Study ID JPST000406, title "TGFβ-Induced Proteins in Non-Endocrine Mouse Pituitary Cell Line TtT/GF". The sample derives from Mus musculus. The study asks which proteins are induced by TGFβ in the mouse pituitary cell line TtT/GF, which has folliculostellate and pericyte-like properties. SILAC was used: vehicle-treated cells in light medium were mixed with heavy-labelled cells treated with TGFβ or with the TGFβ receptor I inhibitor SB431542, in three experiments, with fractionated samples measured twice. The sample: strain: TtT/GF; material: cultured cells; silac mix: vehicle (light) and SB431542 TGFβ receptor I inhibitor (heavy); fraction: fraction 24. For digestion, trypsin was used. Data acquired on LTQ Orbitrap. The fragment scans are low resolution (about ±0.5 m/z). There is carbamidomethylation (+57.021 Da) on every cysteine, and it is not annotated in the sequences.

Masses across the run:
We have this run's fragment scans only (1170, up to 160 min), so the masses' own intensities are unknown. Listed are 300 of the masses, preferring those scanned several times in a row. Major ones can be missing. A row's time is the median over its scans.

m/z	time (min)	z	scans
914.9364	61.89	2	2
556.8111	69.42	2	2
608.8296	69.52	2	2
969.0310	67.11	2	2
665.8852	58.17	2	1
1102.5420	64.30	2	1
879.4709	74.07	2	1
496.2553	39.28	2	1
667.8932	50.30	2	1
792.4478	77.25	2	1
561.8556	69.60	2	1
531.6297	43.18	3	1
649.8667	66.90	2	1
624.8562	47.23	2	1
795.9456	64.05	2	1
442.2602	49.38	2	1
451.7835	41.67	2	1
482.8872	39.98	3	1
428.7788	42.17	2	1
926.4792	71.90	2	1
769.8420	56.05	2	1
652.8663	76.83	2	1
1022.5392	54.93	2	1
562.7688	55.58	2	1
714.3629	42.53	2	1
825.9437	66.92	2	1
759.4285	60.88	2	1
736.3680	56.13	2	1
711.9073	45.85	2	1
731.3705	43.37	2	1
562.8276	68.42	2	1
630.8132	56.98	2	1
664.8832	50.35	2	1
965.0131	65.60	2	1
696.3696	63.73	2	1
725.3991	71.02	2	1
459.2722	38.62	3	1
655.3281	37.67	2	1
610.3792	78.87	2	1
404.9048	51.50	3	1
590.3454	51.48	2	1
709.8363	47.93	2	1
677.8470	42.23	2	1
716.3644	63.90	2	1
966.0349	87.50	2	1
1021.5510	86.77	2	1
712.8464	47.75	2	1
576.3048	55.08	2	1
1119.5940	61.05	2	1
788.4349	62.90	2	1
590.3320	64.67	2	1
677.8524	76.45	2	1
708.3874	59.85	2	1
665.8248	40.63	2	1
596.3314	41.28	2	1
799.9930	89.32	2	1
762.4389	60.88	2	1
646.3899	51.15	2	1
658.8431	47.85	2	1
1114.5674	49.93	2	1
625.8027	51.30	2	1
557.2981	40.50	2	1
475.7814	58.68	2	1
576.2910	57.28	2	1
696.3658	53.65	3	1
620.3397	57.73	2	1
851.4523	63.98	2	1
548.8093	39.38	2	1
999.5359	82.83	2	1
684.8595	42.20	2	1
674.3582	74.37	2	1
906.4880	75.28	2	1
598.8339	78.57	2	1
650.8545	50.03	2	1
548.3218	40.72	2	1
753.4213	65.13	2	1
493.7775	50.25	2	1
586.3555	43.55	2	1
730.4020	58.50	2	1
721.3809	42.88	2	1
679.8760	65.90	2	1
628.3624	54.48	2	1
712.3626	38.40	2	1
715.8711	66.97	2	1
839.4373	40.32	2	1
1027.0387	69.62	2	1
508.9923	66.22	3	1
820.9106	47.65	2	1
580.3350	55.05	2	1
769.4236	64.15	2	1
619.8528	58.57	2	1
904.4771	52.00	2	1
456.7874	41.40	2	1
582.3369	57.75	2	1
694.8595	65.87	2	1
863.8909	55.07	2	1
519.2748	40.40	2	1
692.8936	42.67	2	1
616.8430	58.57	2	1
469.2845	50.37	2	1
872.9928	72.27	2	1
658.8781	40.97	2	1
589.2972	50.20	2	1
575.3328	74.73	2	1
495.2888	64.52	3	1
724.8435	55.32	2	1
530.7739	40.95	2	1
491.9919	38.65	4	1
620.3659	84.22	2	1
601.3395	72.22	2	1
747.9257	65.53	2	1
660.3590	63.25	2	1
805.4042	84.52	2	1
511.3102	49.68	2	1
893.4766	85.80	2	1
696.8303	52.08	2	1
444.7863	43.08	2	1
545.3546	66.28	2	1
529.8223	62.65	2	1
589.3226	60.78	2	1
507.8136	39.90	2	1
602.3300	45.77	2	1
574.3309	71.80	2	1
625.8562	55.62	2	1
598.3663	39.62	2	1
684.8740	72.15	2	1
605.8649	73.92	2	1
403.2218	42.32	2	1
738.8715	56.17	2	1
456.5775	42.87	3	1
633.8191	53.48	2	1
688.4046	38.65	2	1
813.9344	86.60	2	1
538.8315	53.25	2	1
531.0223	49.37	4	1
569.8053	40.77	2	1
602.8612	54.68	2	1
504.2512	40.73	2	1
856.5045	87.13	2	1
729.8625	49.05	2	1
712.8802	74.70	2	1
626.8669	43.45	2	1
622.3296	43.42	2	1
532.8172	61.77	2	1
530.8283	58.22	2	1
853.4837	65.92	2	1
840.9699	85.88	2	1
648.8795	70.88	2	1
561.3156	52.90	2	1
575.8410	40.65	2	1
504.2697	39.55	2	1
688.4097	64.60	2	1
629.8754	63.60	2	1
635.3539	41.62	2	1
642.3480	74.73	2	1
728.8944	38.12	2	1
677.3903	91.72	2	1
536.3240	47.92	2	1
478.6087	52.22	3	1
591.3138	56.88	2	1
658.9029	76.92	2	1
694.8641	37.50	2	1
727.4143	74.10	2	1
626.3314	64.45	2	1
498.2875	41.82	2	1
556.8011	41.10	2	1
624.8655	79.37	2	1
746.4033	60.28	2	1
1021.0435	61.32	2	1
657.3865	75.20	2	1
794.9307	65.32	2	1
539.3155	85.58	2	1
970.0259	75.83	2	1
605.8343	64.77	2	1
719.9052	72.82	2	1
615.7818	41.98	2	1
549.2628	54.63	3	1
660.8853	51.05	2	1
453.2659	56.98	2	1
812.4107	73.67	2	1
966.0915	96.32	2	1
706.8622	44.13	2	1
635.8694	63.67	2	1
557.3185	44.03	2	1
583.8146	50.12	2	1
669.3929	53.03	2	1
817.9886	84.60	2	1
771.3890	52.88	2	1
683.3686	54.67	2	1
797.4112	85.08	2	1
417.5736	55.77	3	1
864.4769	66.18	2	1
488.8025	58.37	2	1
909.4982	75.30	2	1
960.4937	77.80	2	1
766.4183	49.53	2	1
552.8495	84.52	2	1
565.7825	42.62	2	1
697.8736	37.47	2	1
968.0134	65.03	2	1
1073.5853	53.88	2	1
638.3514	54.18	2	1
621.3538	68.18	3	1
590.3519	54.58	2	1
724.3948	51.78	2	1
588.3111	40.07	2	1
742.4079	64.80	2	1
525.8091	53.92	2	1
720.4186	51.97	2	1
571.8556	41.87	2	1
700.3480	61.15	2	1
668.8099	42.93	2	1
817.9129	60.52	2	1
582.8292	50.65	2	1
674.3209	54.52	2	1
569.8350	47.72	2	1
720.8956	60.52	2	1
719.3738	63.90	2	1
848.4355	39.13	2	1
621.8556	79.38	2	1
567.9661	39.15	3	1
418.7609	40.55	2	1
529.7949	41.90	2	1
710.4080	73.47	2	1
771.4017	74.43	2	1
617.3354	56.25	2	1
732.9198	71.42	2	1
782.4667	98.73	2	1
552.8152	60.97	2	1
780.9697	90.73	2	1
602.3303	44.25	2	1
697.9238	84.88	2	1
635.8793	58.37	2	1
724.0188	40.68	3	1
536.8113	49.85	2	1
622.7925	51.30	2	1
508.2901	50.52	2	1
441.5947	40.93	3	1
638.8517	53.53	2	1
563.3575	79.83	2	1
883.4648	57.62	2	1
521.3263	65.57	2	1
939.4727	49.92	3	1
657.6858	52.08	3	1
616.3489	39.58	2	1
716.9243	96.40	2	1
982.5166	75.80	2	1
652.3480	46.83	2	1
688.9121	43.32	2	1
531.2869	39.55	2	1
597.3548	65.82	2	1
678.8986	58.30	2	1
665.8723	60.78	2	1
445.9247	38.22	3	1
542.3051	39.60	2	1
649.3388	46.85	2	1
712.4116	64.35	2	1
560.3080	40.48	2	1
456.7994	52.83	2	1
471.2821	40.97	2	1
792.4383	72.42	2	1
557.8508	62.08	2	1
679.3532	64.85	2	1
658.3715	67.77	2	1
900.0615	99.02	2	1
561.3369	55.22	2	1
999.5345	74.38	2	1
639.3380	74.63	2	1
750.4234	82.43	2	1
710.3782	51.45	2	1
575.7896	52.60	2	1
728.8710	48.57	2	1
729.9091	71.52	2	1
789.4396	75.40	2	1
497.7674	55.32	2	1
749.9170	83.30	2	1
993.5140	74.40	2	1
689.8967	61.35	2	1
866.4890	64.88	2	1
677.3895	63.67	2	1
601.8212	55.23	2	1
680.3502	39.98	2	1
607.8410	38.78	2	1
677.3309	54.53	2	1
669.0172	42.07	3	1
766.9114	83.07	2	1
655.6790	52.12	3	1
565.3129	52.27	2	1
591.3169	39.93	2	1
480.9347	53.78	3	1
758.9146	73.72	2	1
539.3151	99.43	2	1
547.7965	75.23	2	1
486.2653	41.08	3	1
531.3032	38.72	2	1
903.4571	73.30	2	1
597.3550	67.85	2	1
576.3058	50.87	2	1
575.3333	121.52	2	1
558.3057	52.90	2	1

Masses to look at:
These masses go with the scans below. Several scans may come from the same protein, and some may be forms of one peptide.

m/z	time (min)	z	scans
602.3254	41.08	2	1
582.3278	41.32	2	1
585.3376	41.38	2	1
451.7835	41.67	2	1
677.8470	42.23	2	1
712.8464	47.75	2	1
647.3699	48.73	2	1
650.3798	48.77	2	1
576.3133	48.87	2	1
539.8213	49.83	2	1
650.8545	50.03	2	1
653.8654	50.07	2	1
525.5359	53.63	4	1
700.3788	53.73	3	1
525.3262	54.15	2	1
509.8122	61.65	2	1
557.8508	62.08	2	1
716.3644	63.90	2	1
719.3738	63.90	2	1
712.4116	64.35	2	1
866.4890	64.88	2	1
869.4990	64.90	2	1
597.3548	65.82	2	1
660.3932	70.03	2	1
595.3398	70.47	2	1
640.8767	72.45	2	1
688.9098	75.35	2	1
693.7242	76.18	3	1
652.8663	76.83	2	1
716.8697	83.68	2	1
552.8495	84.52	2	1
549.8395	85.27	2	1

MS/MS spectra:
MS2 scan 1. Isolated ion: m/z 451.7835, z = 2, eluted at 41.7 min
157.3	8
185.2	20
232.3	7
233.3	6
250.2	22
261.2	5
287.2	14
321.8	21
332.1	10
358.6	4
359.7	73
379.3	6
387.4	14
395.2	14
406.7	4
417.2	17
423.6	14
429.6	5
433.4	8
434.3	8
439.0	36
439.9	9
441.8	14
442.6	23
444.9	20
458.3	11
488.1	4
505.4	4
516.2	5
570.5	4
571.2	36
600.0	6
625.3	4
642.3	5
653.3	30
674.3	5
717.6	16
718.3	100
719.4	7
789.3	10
Matched peaks: y2 +PK[+6.0201] at 250.2, y3 +H at 387.4, y4 +A at 458.3, y5 +I at 571.2, y6 +F at 718.3, y6^2+ at 359.7, y7 +A at 789.3, y7^2+ at 395.2, b2 +LA at 185.2, b3 +F at 332.1, b5 +IA at 516.2, b6 +H at 653.3, a4 at 417.2, a6 at 625.3, precursor-H2O^2+ at 442.6, y6 M+1 at 719.4
Proposed sequence: LAFIAHPK[+6.0201]
Reliability: 0.99

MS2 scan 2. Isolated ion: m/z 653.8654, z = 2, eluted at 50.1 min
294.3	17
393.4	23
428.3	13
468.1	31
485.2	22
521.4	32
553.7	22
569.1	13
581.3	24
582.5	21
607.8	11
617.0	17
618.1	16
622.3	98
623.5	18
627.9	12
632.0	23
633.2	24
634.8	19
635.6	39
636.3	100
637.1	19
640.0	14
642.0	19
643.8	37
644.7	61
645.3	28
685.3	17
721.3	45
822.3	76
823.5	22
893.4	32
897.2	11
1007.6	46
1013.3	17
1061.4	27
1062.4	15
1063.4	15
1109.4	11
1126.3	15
Matched peaks: y2 +LR[+6.0201] at 294.3, y3 +V at 393.4, y4 +Q at 521.4, y5 +T at 622.3, y6 +V at 721.3, y7 +T at 822.3, y8 +A at 893.4, y9 +N at 1007.6, b6 at 485.2, b8 +TV at 685.3, b11 +TQV at 1013.3, b12 +L at 1126.3, b6-NH3 at 468.1, b7-NH3 at 569.1, b10-NH3 at 897.2, b12-NH3 at 1109.4, precursor-H2O^2+ at 644.7, y5 M+1 at 623.5, y7 M+1 at 823.5
Proposed sequence: GGNANATVTQVLR[+6.0201]
Reliability: 0.99

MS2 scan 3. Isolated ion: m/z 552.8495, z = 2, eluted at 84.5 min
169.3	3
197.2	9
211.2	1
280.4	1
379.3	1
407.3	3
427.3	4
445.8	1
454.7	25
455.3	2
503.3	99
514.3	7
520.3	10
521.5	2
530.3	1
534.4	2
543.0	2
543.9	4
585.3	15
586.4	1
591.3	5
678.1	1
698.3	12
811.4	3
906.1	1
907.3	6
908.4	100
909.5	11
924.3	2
Matched peaks: y3 +FVR[+6.0201] at 427.3, y4 +S at 514.3, y5 +A at 585.3, y6 +I at 698.3, y7 +L at 811.4, y8 +P at 908.4, y8^2+ at 454.7, y9^2+ +P at 503.3, b2 +VP at 197.2, b4 +PL at 407.3, b5 +I at 520.3, b6 +A at 591.3, b9 +SFV at 924.3, precursor-H2O^2+ at 543.9, b5 M+1 at 521.5, y5 M+1 at 586.4, y8 M+1 at 909.5
Proposed sequence: VPPLIASFVR[+6.0201]
Reliability: 0.99

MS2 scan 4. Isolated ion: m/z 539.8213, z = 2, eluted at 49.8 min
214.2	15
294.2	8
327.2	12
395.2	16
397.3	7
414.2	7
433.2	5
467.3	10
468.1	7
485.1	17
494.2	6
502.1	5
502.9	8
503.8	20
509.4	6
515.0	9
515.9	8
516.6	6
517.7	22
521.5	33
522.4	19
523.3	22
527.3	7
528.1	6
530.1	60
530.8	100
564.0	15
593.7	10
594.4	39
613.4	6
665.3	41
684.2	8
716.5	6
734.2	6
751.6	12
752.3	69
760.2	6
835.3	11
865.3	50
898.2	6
Matched peaks: y2 +LR[+6.0201] at 294.2, y3 +T at 395.2, y4 +Q at 523.3, y5 +A at 594.4, y6 +A at 665.3, y7 +S at 752.3, y8 +L at 865.3, y8^2+ at 433.2, b2 +VN at 214.2, b3 +L at 327.2, b4 +S at 414.2, b5 +A at 485.1, b7 +AQ at 684.2, b4-NH3 at 397.3, b5-H2O at 467.3, precursor-H2O^2+ at 530.8
Proposed sequence: VNLSAAQTLR[+6.0201]
Reliability: 0.99

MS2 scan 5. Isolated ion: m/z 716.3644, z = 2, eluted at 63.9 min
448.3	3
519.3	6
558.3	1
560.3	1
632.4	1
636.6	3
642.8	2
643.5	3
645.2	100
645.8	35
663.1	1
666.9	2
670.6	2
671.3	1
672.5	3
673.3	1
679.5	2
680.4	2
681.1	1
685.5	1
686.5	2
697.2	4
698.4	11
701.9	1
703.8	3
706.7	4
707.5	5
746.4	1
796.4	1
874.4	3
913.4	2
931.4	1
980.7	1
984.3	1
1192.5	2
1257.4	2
Matched peaks: y3 +CLR at 448.3, y4 +A at 519.3, y7 +QNI at 874.4, y12^2+ at 645.2, b8 at 686.5, precursor-H2O^2+ at 707.5
Proposed sequence: AAPGGGFQNIACLR
Reliability: 0.99

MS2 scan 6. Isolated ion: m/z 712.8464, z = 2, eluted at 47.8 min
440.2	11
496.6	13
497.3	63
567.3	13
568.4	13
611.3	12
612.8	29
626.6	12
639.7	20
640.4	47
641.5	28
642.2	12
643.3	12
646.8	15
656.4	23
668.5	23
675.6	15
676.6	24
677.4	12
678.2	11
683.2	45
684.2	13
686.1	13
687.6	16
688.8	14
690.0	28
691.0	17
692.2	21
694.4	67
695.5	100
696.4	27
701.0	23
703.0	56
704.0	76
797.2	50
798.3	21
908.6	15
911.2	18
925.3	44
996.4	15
Matched peaks: y3 +MQR[+6.0201] at 440.2, y4 +G at 497.3, y5 +W at 683.2, y6 +N at 797.2, y7 +Q at 925.3, y8 +A at 996.4, y10^2+ +NN at 612.8, y11^2+ +S at 656.4, b8-NH3 at 911.2, precursor-H2O^2+ at 704.0, y5 M+1 at 684.2, y6 M+1 at 798.3
Proposed sequence: LSNNAQNWGMQR[+6.0201]
Reliability: 0.99

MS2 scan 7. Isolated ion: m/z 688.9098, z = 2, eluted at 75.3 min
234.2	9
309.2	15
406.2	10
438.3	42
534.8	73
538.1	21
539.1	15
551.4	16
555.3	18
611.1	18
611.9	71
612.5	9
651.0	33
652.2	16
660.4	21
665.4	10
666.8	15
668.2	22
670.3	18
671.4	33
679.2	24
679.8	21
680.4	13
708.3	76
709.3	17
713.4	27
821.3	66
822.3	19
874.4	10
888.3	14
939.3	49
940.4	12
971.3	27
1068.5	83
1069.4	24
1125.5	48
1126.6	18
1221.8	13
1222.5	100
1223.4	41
Matched peaks: y5 at 551.4, y8 +PLI at 874.4, y9 +P at 971.3, y10 +P at 1068.5, y10^2+ at 534.8, y11 +G at 1125.5, y12 +P at 1222.5, y12^2+ at 611.9, y13^2+ +P at 660.4, b4 at 309.2, b5 +P at 406.2, b8 +PPL at 713.4, b10 +IL at 939.3, precursor-H2O^2+ at 679.8, b10 M+1 at 940.4, y10 M+1 at 1069.4, y11 M+1 at 1126.6, y12 M+1 at 1223.4
Proposed sequence: GPPGPPPLILPGMK[+6.0201]
Reliability: 0.99

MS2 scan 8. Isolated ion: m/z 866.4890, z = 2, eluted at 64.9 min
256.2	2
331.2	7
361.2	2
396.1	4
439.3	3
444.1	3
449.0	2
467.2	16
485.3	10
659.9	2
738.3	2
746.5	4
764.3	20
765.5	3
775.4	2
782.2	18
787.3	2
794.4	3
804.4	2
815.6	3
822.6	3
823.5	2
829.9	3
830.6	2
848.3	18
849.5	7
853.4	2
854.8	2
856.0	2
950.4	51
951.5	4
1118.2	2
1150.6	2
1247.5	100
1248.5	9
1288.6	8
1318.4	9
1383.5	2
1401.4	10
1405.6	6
Matched peaks: y3 +PSK at 331.2, y4 +L at 444.1, y10 at 950.4, y12 +SL at 1150.6, y13 +P at 1247.5, y14 +A at 1318.4, y15 +S at 1405.6, b6 at 485.3, b9 +PSL at 782.2, b15 at 1288.6, b16 +L at 1401.4, b5-H2O at 396.1, b6-H2O at 467.2, b9-H2O at 764.3, b9-H2O M+1 at 765.5, y10 M+1 at 951.5, y13 M+1 at 1248.5
Proposed sequence: SPAASAPSLPPAAAVLPSK
Reliability: 0.99

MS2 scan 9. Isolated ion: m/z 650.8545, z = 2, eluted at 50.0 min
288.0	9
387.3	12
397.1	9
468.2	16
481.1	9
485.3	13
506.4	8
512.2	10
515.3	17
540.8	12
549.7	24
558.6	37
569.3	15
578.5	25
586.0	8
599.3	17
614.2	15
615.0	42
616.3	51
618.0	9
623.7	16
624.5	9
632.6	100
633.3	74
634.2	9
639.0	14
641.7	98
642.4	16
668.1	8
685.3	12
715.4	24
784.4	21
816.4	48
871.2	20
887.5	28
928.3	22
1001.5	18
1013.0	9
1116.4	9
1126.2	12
Relative to scan 2, the neutral mass is about 6.02 Da lighter. Recurring here: that scan's b6 and b8. Shifted by that mass: scan 2's y3 to 387.3, y4 to 515.3, y5 to 616.3, y6 to 715.4, y7 to 816.4.
Matched peaks: y3 +VLR at 387.3, y4 +Q at 515.3, y5 +T at 616.3, y6 +V at 715.4, y7 +T at 816.4, y8 +A at 887.5, y9 +N at 1001.5, b6 at 485.3, b8 +TV at 685.3, y5-NH3 at 599.3, b5-NH3 at 397.1, b6-NH3 at 468.2, b7-NH3 at 569.3, precursor-H2O^2+ at 641.7
Proposed sequence: GGNANATVTQVLR
Reliability: 0.99

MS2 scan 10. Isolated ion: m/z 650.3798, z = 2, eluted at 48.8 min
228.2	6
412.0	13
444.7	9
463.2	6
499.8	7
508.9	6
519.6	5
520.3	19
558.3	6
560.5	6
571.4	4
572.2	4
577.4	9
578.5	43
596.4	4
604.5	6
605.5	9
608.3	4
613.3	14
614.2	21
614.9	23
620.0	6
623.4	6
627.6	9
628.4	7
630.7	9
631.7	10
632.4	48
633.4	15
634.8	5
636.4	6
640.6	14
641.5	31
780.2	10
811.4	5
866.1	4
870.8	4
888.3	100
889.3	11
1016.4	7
Matched peaks: y4 at 463.2, y5 +G at 520.3, y9 at 888.3, y9^2+ at 444.7, y10 +Q at 1016.4, y10^2+ at 508.9, y11^2+ +V at 558.3, b4 at 412.0, b8 at 780.2, precursor-H2O^2+ at 641.5, y9 M+1 at 889.3
Proposed sequence: IAVQPGTLGPQGR[+6.0201]
Reliability: 0.99

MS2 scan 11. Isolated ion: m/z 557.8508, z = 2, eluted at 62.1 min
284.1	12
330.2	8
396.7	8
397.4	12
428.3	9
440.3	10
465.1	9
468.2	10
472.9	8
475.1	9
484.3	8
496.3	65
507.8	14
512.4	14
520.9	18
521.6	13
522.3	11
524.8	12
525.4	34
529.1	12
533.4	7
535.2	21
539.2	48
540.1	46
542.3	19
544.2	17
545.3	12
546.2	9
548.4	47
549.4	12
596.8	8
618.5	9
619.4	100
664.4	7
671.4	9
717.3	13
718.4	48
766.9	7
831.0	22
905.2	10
Matched peaks: y5 at 465.1, y7 +GP at 619.4, y8 +V at 718.4, y10^2+ +LL at 472.9, b3 +GIL at 284.1, b4 +L at 397.4, b5 +V at 496.3, a5 at 468.2, precursor-H2O^2+ at 548.4
Proposed sequence: GILLVGPPGTGK[+6.0201]
Reliability: 0.99

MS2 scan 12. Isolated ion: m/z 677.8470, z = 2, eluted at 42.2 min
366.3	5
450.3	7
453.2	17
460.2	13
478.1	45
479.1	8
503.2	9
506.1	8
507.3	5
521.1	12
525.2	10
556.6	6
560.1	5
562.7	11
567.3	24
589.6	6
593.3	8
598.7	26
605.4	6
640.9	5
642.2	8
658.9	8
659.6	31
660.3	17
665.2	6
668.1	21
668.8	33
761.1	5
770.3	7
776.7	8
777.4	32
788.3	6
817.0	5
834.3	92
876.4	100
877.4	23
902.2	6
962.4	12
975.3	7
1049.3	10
Matched peaks: y3 +ANR[+6.0201] at 366.3, y4 +S at 453.2, y5 +N at 567.3, y7 +PI at 777.4, y8 +G at 834.3, y9 +Q at 962.4, y10 +S at 1049.3, y10^2+ at 525.2, y11^2+ +F at 598.7, y12^2+ +S at 642.2, b5 at 521.1, b8 +GPI at 788.3, b9 +N at 902.2, b5-H2O at 503.2, b6-H2O at 560.1, b8-H2O at 770.3, precursor-H2O^2+ at 668.8
Proposed sequence: ASFSQGPINSANR[+6.0201]
Reliability: 0.99

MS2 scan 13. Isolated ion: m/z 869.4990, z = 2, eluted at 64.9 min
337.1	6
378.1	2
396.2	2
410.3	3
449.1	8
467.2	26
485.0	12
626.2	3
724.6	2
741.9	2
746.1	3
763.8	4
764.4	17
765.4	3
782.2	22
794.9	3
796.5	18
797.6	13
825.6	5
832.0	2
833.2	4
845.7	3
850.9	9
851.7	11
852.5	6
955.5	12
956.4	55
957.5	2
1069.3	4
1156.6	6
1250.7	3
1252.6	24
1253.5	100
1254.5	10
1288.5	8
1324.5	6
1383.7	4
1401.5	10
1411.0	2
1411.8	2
Against scan 8, the neutral mass is about 6.02 Da heavier. Shared peaks include that scan's b6, b9, b15 and b16. Shifted by that mass: that scan's y3 to 337.1, y10 to 956.4, y12 to 1156.6, y13 to 1253.5, y14 to 1324.5.
Matched peaks: y3 +PSK[+6.0201] at 337.1, y10 at 956.4, y12 +SL at 1156.6, y13 +P at 1253.5, y14 +A at 1324.5, y16^2+ +AS at 741.9, b6 at 485.0, b9 +PSL at 782.2, b15 at 1288.5, b16 +L at 1401.5, b6-H2O at 467.2, b9-H2O at 764.4, b16-H2O at 1383.7, b9-H2O M+1 at 765.4, y10 M+1 at 957.5, y13 M+1 at 1254.5
Proposed sequence: SPAASAPSLPPAAAVLPSK[+6.0201]
Reliability: 0.99

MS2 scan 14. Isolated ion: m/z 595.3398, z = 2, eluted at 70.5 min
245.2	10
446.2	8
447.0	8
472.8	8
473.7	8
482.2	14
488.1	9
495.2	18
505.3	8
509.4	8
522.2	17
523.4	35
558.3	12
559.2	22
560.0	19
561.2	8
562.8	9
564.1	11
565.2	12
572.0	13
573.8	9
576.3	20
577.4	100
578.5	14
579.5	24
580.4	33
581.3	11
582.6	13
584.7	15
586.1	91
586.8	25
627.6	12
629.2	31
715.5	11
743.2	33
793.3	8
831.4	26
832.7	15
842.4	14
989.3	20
Matched peaks: y4 at 482.2, y5 +F at 629.2, y6 +N at 743.2, y7 +V at 842.4, y8 +F at 989.3, y8^2+ at 495.2, b4 at 447.0, precursor-H2O^2+ at 586.1
Proposed sequence: VTFVNFTVTR[+6.0201]
Reliability: 0.99

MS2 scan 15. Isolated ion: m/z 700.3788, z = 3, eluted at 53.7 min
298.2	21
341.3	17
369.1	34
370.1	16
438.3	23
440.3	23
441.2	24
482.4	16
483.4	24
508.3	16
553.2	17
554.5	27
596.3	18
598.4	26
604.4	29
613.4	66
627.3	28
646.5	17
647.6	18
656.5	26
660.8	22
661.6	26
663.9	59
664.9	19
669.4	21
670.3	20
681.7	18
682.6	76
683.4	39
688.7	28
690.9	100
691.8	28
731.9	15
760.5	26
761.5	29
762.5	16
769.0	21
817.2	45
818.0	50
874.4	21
Matched peaks: y5 at 598.4, y6 +Y at 761.5, y13^2+ at 769.0, y14^2+ +P at 818.0, b11^2+ at 613.4, b11-H2O^2+ at 604.4, y16^3+ or y11-H2O^2+ at 627.3, y15^2+ or y7 at 874.4, y6 M+1 at 762.5
Proposed sequence: YGMNPHQTPAQLYTLK[+6.0201]PK[+6.0201]
Reliability: 0.40
Other candidates: another sequence or form 0.60

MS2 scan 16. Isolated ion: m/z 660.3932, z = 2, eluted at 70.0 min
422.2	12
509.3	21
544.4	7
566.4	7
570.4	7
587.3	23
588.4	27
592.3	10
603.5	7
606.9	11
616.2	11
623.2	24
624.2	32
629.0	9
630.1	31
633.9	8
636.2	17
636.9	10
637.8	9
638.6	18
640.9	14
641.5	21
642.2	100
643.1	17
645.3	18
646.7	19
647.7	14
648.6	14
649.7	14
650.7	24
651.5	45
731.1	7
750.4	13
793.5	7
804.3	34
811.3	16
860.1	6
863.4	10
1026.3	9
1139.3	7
Matched peaks: y3 +QLR[+6.0201] at 422.2, y4 +S at 509.3, y6 +QL at 750.4, y7 +L at 863.4, y10^2+ +ALQ at 588.4, b6 at 570.4, b8 +QL at 811.3, b8-H2O at 793.5, precursor-H2O^2+ at 651.5
Proposed sequence: GSALQLQLSQLR[+6.0201]
Reliability: 0.99

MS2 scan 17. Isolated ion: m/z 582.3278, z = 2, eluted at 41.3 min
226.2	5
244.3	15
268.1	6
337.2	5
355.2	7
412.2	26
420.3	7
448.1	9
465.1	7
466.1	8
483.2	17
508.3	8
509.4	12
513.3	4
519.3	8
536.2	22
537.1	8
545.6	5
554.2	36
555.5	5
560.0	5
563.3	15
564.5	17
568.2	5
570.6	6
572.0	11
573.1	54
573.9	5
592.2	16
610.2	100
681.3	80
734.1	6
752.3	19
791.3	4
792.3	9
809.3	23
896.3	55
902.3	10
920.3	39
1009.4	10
Matched peaks: y4 at 412.2, y5 +T at 513.3, y6 +P at 610.2, y7 +A at 681.3, y8 +Q at 809.3, y9 +S at 896.3, y10 +L at 1009.4, b3 +GPL at 268.1, b4 +S at 355.2, b5 +Q at 483.2, b6 +A at 554.2, b8 +PT at 752.3, b10 +PA at 920.3, y6-H2O at 592.2, y8-H2O at 791.3, y8-NH3 at 792.3, b4-H2O at 337.2, b5-H2O at 465.1, b5-NH3 at 466.1, b6-H2O at 536.2, b8-H2O at 734.1, b10-H2O at 902.3, precursor-H2O^2+ at 573.1
Proposed sequence: GPLSQAPTPAPK
Reliability: 0.99

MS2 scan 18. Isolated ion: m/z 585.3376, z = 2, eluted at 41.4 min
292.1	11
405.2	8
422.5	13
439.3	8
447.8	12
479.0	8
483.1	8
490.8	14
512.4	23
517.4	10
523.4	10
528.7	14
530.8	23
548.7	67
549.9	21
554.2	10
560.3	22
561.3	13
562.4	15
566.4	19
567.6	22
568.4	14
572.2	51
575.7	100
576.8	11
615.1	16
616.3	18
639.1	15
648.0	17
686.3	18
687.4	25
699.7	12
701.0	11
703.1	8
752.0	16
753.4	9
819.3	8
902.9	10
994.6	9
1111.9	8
Matched peaks: y6 at 616.3, y7 +A at 687.4, b5 at 483.1, b6 +A at 554.2
Proposed sequence: GPLSQAPTPAPK[+6.0201]
Reliability: 0.25
Other candidates: another sequence or form 0.75

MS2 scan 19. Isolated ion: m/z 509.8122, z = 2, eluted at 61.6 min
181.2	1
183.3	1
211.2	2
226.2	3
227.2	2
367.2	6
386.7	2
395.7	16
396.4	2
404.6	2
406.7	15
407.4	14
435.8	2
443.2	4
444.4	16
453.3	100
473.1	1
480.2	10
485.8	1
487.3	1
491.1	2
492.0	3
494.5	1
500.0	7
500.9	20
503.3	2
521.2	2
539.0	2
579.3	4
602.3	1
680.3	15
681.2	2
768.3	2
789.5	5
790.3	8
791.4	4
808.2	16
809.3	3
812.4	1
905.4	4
Matched peaks: y2 +WR[+6.0201] at 367.2, y3 +L at 480.2, y4 +V at 579.3, y5 +T at 680.3, y6 +Q at 808.2, y6^2+ at 404.6, y7 +P at 905.4, y7^2+ at 453.3, b5 at 539.0, y6-H2O at 790.3, y6-H2O^2+ at 395.7, y7-H2O^2+ at 444.4, precursor-H2O^2+ at 500.9, y5 M+1 at 681.2, y6 M+1 at 809.3
Proposed sequence: IPQTVLWR[+6.0201]
Reliability: 0.99

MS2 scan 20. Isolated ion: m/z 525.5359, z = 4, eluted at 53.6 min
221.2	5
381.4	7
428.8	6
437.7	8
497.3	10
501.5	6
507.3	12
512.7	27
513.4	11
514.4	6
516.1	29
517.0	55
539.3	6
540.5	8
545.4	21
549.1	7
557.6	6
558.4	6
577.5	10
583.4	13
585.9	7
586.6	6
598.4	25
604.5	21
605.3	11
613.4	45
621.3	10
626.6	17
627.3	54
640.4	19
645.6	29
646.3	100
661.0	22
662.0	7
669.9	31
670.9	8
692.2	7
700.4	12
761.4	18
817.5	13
Matched peaks: y4 at 497.3, y5 +T at 598.4, y6 +Y at 761.4, y6^2+ at 381.4, y7^2+ +L at 437.7, y10^2+ +PAQ at 585.9, y14^2+ at 817.5, y15^3+ +N at 583.4, y16^3+ +M at 627.3, y17^3+ +G at 646.3, b2 +YG at 221.2, b10^2+ at 549.1, b11^2+ +Q at 613.4, b12^2+ +L at 669.9, b10-H2O^2+ at 540.5, b11-H2O^2+ at 604.5, b12-H2O^2+ at 661.0, y12^2+ or b6 at 700.4
Proposed sequence: YGMNPHQTPAQLYTLK[+6.0201]PK[+6.0201]
Reliability: 0.99

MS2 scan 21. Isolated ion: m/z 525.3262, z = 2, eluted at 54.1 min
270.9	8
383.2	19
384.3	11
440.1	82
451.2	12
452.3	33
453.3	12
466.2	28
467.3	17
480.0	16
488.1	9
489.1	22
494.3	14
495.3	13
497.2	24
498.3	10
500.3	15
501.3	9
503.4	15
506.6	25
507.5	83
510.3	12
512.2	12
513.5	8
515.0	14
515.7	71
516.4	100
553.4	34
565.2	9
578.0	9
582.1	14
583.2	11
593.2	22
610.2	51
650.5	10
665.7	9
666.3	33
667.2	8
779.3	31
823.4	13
Matched peaks: y3 +TTR[+6.0201] at 383.2, y4 +G at 440.1, y5 +I at 553.4, y6 +L at 666.3, y7 +I at 779.3, b3 +GNV at 270.9, b5 +IL at 497.2, b6 +I at 610.2, precursor-H2O^2+ at 516.4, b5 M+1 at 498.3
Proposed sequence: GNVILIGTTR[+6.0201]
Reliability: 0.99

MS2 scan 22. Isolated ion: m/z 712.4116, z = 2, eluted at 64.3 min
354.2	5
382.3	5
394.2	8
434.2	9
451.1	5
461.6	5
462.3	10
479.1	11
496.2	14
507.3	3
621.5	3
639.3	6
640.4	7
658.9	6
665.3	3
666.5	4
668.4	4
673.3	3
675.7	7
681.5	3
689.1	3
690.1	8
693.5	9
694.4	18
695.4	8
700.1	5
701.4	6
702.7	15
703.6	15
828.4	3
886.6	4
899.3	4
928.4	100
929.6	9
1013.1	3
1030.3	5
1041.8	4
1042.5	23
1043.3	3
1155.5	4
Matched peaks: y3 +NVR[+6.0201] at 394.2, y4 +I at 507.3, y8 at 928.4, y9 +N at 1042.5, y10 +L at 1155.5, b4 at 382.3, b5 +N at 496.2, b5-NH3 at 479.1, b7-NH3 at 690.1, b9-H2O at 899.3, a4 at 354.2, precursor-H2O^2+ at 703.6, y9 M+1 at 1043.3
Proposed sequence: GPNLNPNPLINVR[+6.0201]
Reliability: 0.85
Other candidates: another sequence or form 0.15

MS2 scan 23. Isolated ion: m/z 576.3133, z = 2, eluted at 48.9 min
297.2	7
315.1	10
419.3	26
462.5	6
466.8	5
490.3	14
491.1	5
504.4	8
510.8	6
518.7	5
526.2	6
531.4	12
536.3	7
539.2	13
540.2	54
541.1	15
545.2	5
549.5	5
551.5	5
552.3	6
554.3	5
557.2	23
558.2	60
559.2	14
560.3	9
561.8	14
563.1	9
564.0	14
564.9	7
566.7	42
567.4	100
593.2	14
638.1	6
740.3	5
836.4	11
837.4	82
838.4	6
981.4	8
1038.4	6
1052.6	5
Matched peaks: y6 at 536.3, y7 +G at 593.2, y8 +F at 740.3, y9 +P at 837.4, y9^2+ at 419.3, y12 +GGS at 1038.4, b4 at 315.1, y12-H2O^2+ at 510.8, precursor-H2O^2+ at 567.4, y9 M+1 at 838.4
Proposed sequence: LGGSPFGPAGTGK[+6.0201]
Reliability: 0.99

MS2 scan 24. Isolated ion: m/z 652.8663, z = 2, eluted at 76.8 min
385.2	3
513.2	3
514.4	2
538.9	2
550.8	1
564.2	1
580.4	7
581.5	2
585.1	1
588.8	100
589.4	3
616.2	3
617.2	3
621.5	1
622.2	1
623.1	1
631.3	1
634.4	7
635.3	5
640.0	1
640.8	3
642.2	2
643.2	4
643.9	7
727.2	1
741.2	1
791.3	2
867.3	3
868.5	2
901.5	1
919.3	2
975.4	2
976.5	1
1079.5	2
Matched peaks: y4 at 642.2, y8 at 1079.5, y9^2+ +P at 588.8, b8 at 791.3, precursor-H2O^2+ at 643.9
Proposed sequence: GAPPLQVQWFR[+6.0201]
Reliability: 0.95

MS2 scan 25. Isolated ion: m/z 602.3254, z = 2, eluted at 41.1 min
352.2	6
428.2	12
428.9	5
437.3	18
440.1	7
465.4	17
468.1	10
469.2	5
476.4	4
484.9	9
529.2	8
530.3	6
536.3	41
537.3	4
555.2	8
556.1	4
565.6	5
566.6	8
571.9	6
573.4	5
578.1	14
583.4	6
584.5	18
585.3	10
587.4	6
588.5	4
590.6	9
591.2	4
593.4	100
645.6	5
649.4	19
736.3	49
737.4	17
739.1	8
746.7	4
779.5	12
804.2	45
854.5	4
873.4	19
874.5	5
Matched peaks: y3 +NGR[+6.0201] at 352.2, y4 +L at 465.4, y5 +I at 578.1, y6 +A at 649.4, y7 +S at 736.3, y8 +H at 873.4, y8^2+ at 437.3, b4 at 468.1, b5 +S at 555.2, b7 +AI at 739.1, y8-H2O^2+ at 428.2, y9-H2O^2+ at 484.9, a4 at 440.1, precursor-H2O^2+ at 593.4, y7 M+1 at 737.4, y8 M+1 at 874.5
Proposed sequence: GCLHSAILNGR[+6.0201]
Reliability: 0.99

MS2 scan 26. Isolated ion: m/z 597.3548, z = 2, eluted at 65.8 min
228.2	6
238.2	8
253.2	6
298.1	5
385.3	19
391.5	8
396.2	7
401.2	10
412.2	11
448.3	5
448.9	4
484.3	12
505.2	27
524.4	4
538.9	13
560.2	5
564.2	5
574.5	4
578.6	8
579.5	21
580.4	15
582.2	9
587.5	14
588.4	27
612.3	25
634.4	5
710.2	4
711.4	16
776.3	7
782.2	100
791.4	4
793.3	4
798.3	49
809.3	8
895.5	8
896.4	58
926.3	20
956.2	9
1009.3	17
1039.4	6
Matched peaks: y3 +TFK[+6.0201] at 401.2, y7 at 782.2, y7^2+ at 391.5, y8 +N at 896.4, y8^2+ at 448.9, y9 +I at 1009.3, y9^2+ at 505.2, b3 +ALI at 298.1, b4 +N at 412.2, b8 at 793.3, b8-NH3 at 776.3, precursor-H2O^2+ at 588.4
Proposed sequence: ALINPANVTFK[+6.0201]
Reliability: 0.99

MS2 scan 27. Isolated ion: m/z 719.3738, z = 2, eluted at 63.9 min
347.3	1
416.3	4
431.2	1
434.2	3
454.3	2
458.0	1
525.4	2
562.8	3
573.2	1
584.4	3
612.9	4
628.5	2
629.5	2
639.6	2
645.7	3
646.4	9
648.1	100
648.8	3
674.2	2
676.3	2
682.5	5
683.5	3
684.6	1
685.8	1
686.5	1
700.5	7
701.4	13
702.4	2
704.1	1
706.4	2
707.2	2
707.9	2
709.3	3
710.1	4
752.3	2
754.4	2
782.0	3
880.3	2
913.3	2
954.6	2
Matched peaks: y4 at 525.4, y6 +NI at 752.3, y12^2+ at 648.1
Proposed sequence: AAPGGGFQNIACLR[+6.0201]
Reliability: 0.50
Other candidates: another sequence or form 0.50

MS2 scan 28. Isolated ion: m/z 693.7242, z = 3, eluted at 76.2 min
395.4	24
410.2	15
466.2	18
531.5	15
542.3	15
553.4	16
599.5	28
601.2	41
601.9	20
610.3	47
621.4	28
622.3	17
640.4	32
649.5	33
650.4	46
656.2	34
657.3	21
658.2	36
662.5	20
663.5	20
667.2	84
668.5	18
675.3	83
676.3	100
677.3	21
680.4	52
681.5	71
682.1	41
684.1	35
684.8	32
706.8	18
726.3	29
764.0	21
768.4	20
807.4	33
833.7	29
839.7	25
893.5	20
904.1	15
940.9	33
Matched peaks: y3 +TIR[+6.0201] at 395.4, y4 +A at 466.2, y5 +S at 553.4, y6 +G at 610.3, y7 +G at 667.2, y8 +T at 768.4, b14^2+ at 706.8, b16^2+ +GG at 764.0, b17^2+ +S at 807.4, b19^2+ +AT at 893.5, y17-H2O^2+ at 839.7
Proposed sequence: AALQNTTLQSLGLTGGSATIR[+6.0201]
Reliability: 0.90

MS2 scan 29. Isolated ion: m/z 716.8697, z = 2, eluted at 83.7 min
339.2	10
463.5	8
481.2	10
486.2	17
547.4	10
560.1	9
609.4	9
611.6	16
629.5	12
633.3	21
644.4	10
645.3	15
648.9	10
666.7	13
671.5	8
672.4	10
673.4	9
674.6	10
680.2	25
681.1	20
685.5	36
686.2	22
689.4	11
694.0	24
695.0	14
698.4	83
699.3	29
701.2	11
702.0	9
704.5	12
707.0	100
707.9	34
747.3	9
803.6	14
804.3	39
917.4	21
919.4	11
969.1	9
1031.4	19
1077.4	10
Matched peaks: y3 +ASR[+6.0201] at 339.2, y4 +F at 486.2, y5 +F at 633.3, y6 +N at 747.3, y7 +G at 804.3, y8 +L at 917.4, y9 +N at 1031.4, b8 at 686.2, b11-NH3 at 1077.4, a10 at 919.4
Proposed sequence: GSSGLNLGNFFASR[+6.0201]
Reliability: 0.99

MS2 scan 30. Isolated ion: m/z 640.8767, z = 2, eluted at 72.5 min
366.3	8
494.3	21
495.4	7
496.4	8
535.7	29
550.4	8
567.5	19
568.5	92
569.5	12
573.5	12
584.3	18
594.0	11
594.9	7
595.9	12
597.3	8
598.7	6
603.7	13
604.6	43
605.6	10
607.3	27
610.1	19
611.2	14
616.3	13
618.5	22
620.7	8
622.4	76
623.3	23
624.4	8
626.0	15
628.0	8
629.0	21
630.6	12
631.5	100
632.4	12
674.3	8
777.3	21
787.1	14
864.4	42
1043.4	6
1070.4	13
Matched peaks: y3 +QGR[+6.0201] at 366.3, y4 +Q at 494.3, y5 +I at 607.3, y7 +GL at 777.3, y8 +S at 864.4, y11^2+ +GFV at 584.3, b7 at 674.3, b10 +IQQ at 1043.4, precursor-H2O^2+ at 631.5, y4 M+1 at 495.4
Proposed sequence: LGFVSGLIQQGR[+6.0201]
Reliability: 0.99

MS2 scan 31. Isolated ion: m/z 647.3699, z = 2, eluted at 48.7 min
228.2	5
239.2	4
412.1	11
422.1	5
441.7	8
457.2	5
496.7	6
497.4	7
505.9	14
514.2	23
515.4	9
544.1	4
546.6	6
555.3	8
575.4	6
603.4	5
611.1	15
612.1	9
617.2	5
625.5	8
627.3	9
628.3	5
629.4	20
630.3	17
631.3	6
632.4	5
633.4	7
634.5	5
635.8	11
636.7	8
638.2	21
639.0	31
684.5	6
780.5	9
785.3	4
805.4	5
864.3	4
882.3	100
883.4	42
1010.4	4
Relative to scan 10, this peptide measures about 6.02 Da lighter. Shared peaks include scan 10's b4 and b8. Shifted by that mass, divided by the ion's charge: that scan's y4 to 457.2, y5 to 514.2, y9 to 882.3, y9^2+ to 441.7, y10 to 1010.4.
Matched peaks: y4 at 457.2, y5 +G at 514.2, y6 +L at 627.3, y8 +GT at 785.3, y9 +P at 882.3, y9^2+ at 441.7, y10 +Q at 1010.4, y10^2+ at 505.9, y11^2+ +V at 555.3, b4 at 412.1, b8 at 780.5, y9-H2O at 864.3, y10-H2O^2+ at 496.7, precursor-H2O^2+ at 638.2, y5 M+1 at 515.4, y6 M+1 at 628.3, y9 M+1 at 883.4
Proposed sequence: IAVQPGTLGPQGR
Reliability: 0.99

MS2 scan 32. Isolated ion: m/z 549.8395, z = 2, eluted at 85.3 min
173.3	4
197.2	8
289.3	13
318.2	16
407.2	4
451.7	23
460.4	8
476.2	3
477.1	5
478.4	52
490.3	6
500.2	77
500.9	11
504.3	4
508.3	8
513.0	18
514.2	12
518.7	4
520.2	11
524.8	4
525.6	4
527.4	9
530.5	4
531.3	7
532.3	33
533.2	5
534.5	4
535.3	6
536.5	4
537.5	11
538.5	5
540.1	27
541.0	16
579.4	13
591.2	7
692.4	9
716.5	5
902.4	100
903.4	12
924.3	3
Compared with scan 3, this peptide measures about 6.02 Da lighter. Shared peaks include scan 3's b2 and b4. Moved by the same mass, divided by the ion's charge: that scan's y4 to 508.3, y5 to 579.4, y6 to 692.4, y8 to 902.4, y8^2+ to 451.7.
Matched peaks: y4 at 508.3, y5 +A at 579.4, y6 +I at 692.4, y8 +PL at 902.4, y8^2+ at 451.7, y9^2+ +P at 500.2, b2 +VP at 197.2, b4 +PL at 407.2, y4-H2O at 490.3, y8 M+1 at 903.4
Proposed sequence: VPPLIASFVR
Reliability: 0.99

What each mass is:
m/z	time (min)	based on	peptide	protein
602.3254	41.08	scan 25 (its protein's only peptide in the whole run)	GCLHSAILNGR[+6.0201]	Cspg4 (rests on one peptide)
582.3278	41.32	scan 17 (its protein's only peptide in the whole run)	GPLSQAPTPAPK	Zyx (rests on one peptide)
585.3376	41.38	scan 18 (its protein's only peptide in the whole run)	GPLSQAPTPAPK[+6.0201] (only a guess)	Zyx, if the peptide is right (rests on one peptide)
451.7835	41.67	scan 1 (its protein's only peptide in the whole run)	LAFIAHPK[+6.0201]	Rpl29 (rests on one peptide)
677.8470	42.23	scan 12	ASFSQGPINSANR[+6.0201]	Lypla1
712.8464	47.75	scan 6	LSNNAQNWGMQR[+6.0201]	Papss1
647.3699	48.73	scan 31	IAVQPGTLGPQGR	Col4a2
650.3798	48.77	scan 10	IAVQPGTLGPQGR[+6.0201]	Col4a2
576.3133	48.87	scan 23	LGGSPFGPAGTGK[+6.0201]	Dync1h1
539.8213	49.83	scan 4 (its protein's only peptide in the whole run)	VNLSAAQTLR[+6.0201]	Pdcd10 (rests on one peptide)
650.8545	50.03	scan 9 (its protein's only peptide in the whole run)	GGNANATVTQVLR	Rpf2 (rests on one peptide)
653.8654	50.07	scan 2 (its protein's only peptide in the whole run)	GGNANATVTQVLR[+6.0201]	Rpf2 (rests on one peptide)
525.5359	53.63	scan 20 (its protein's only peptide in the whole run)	YGMNPHQTPAQLYTLK[+6.0201]PK[+6.0201]	Atic (rests on one peptide)
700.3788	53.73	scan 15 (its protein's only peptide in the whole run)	YGMNPHQTPAQLYTLK[+6.0201]PK[+6.0201] (only a guess)	Atic, if the peptide is right (rests on one peptide)
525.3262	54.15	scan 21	GNVILIGTTR[+6.0201]	Eml1
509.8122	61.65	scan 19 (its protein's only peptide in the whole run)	IPQTVLWR[+6.0201]	Ugt1a7 (or a close relative) (rests on one peptide)
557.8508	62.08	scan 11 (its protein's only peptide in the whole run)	GILLVGPPGTGK[+6.0201]	Yme1l1 (rests on one peptide)
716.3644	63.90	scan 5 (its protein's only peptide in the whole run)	AAPGGGFQNIACLR	Mettl1 (rests on one peptide)
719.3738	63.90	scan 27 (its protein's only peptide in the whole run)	AAPGGGFQNIACLR[+6.0201] (uncertain)	Mettl1, if the peptide is right (rests on one peptide)
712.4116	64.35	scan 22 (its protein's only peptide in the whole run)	GPNLNPNPLINVR[+6.0201]	Tmem259 (rests on one peptide)
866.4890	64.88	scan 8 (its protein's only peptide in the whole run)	SPAASAPSLPPAAAVLPSK	Rtn4 (rests on one peptide)
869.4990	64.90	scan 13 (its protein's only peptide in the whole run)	SPAASAPSLPPAAAVLPSK[+6.0201]	Rtn4 (rests on one peptide)
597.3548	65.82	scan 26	ALINPANVTFK[+6.0201]	Lypla1
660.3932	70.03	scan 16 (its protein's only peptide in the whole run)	GSALQLQLSQLR[+6.0201]	Rufy1 (rests on one peptide)
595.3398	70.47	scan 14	VTFVNFTVTR[+6.0201]	Dync1h1
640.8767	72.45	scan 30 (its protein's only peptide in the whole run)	LGFVSGLIQQGR[+6.0201]	Atp6v0a2 (rests on one peptide)
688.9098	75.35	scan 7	GPPGPPPLILPGMK[+6.0201]	Col4a2
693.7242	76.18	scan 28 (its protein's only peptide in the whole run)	AALQNTTLQSLGLTGGSATIR[+6.0201]	Aspscr1 (rests on one peptide)
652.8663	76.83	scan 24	GAPPLQVQWFR[+6.0201]	Palld
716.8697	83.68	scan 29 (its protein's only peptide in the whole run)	GSSGLNLGNFFASR[+6.0201]	Pam (rests on one peptide)
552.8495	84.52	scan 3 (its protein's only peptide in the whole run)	VPPLIASFVR[+6.0201]	Gsto1 (rests on one peptide)
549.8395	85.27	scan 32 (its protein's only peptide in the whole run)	VPPLIASFVR	Gsto1 (rests on one peptide)

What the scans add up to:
- Scans 7, 10 and 31: 2 peptides of Collagen alpha-2(IV) chain (Col4a2, P08122). These scans cover residues 969-982 and 1392-1404 of its 1707 residues.
- Scans 12 and 26: 2 peptides of Acyl-protein thioesterase 1 (Lypla1, P97823). These scans cover residues 150-162 and 191-201 of its 230 residues.
- Scans 14 and 23: 2 peptides of Cytoplasmic dynein 1 heavy chain 1 (Dync1h1, Q9JHU4). These scans cover residues 1898-1910 and 3694-3703 of its 4644 residues.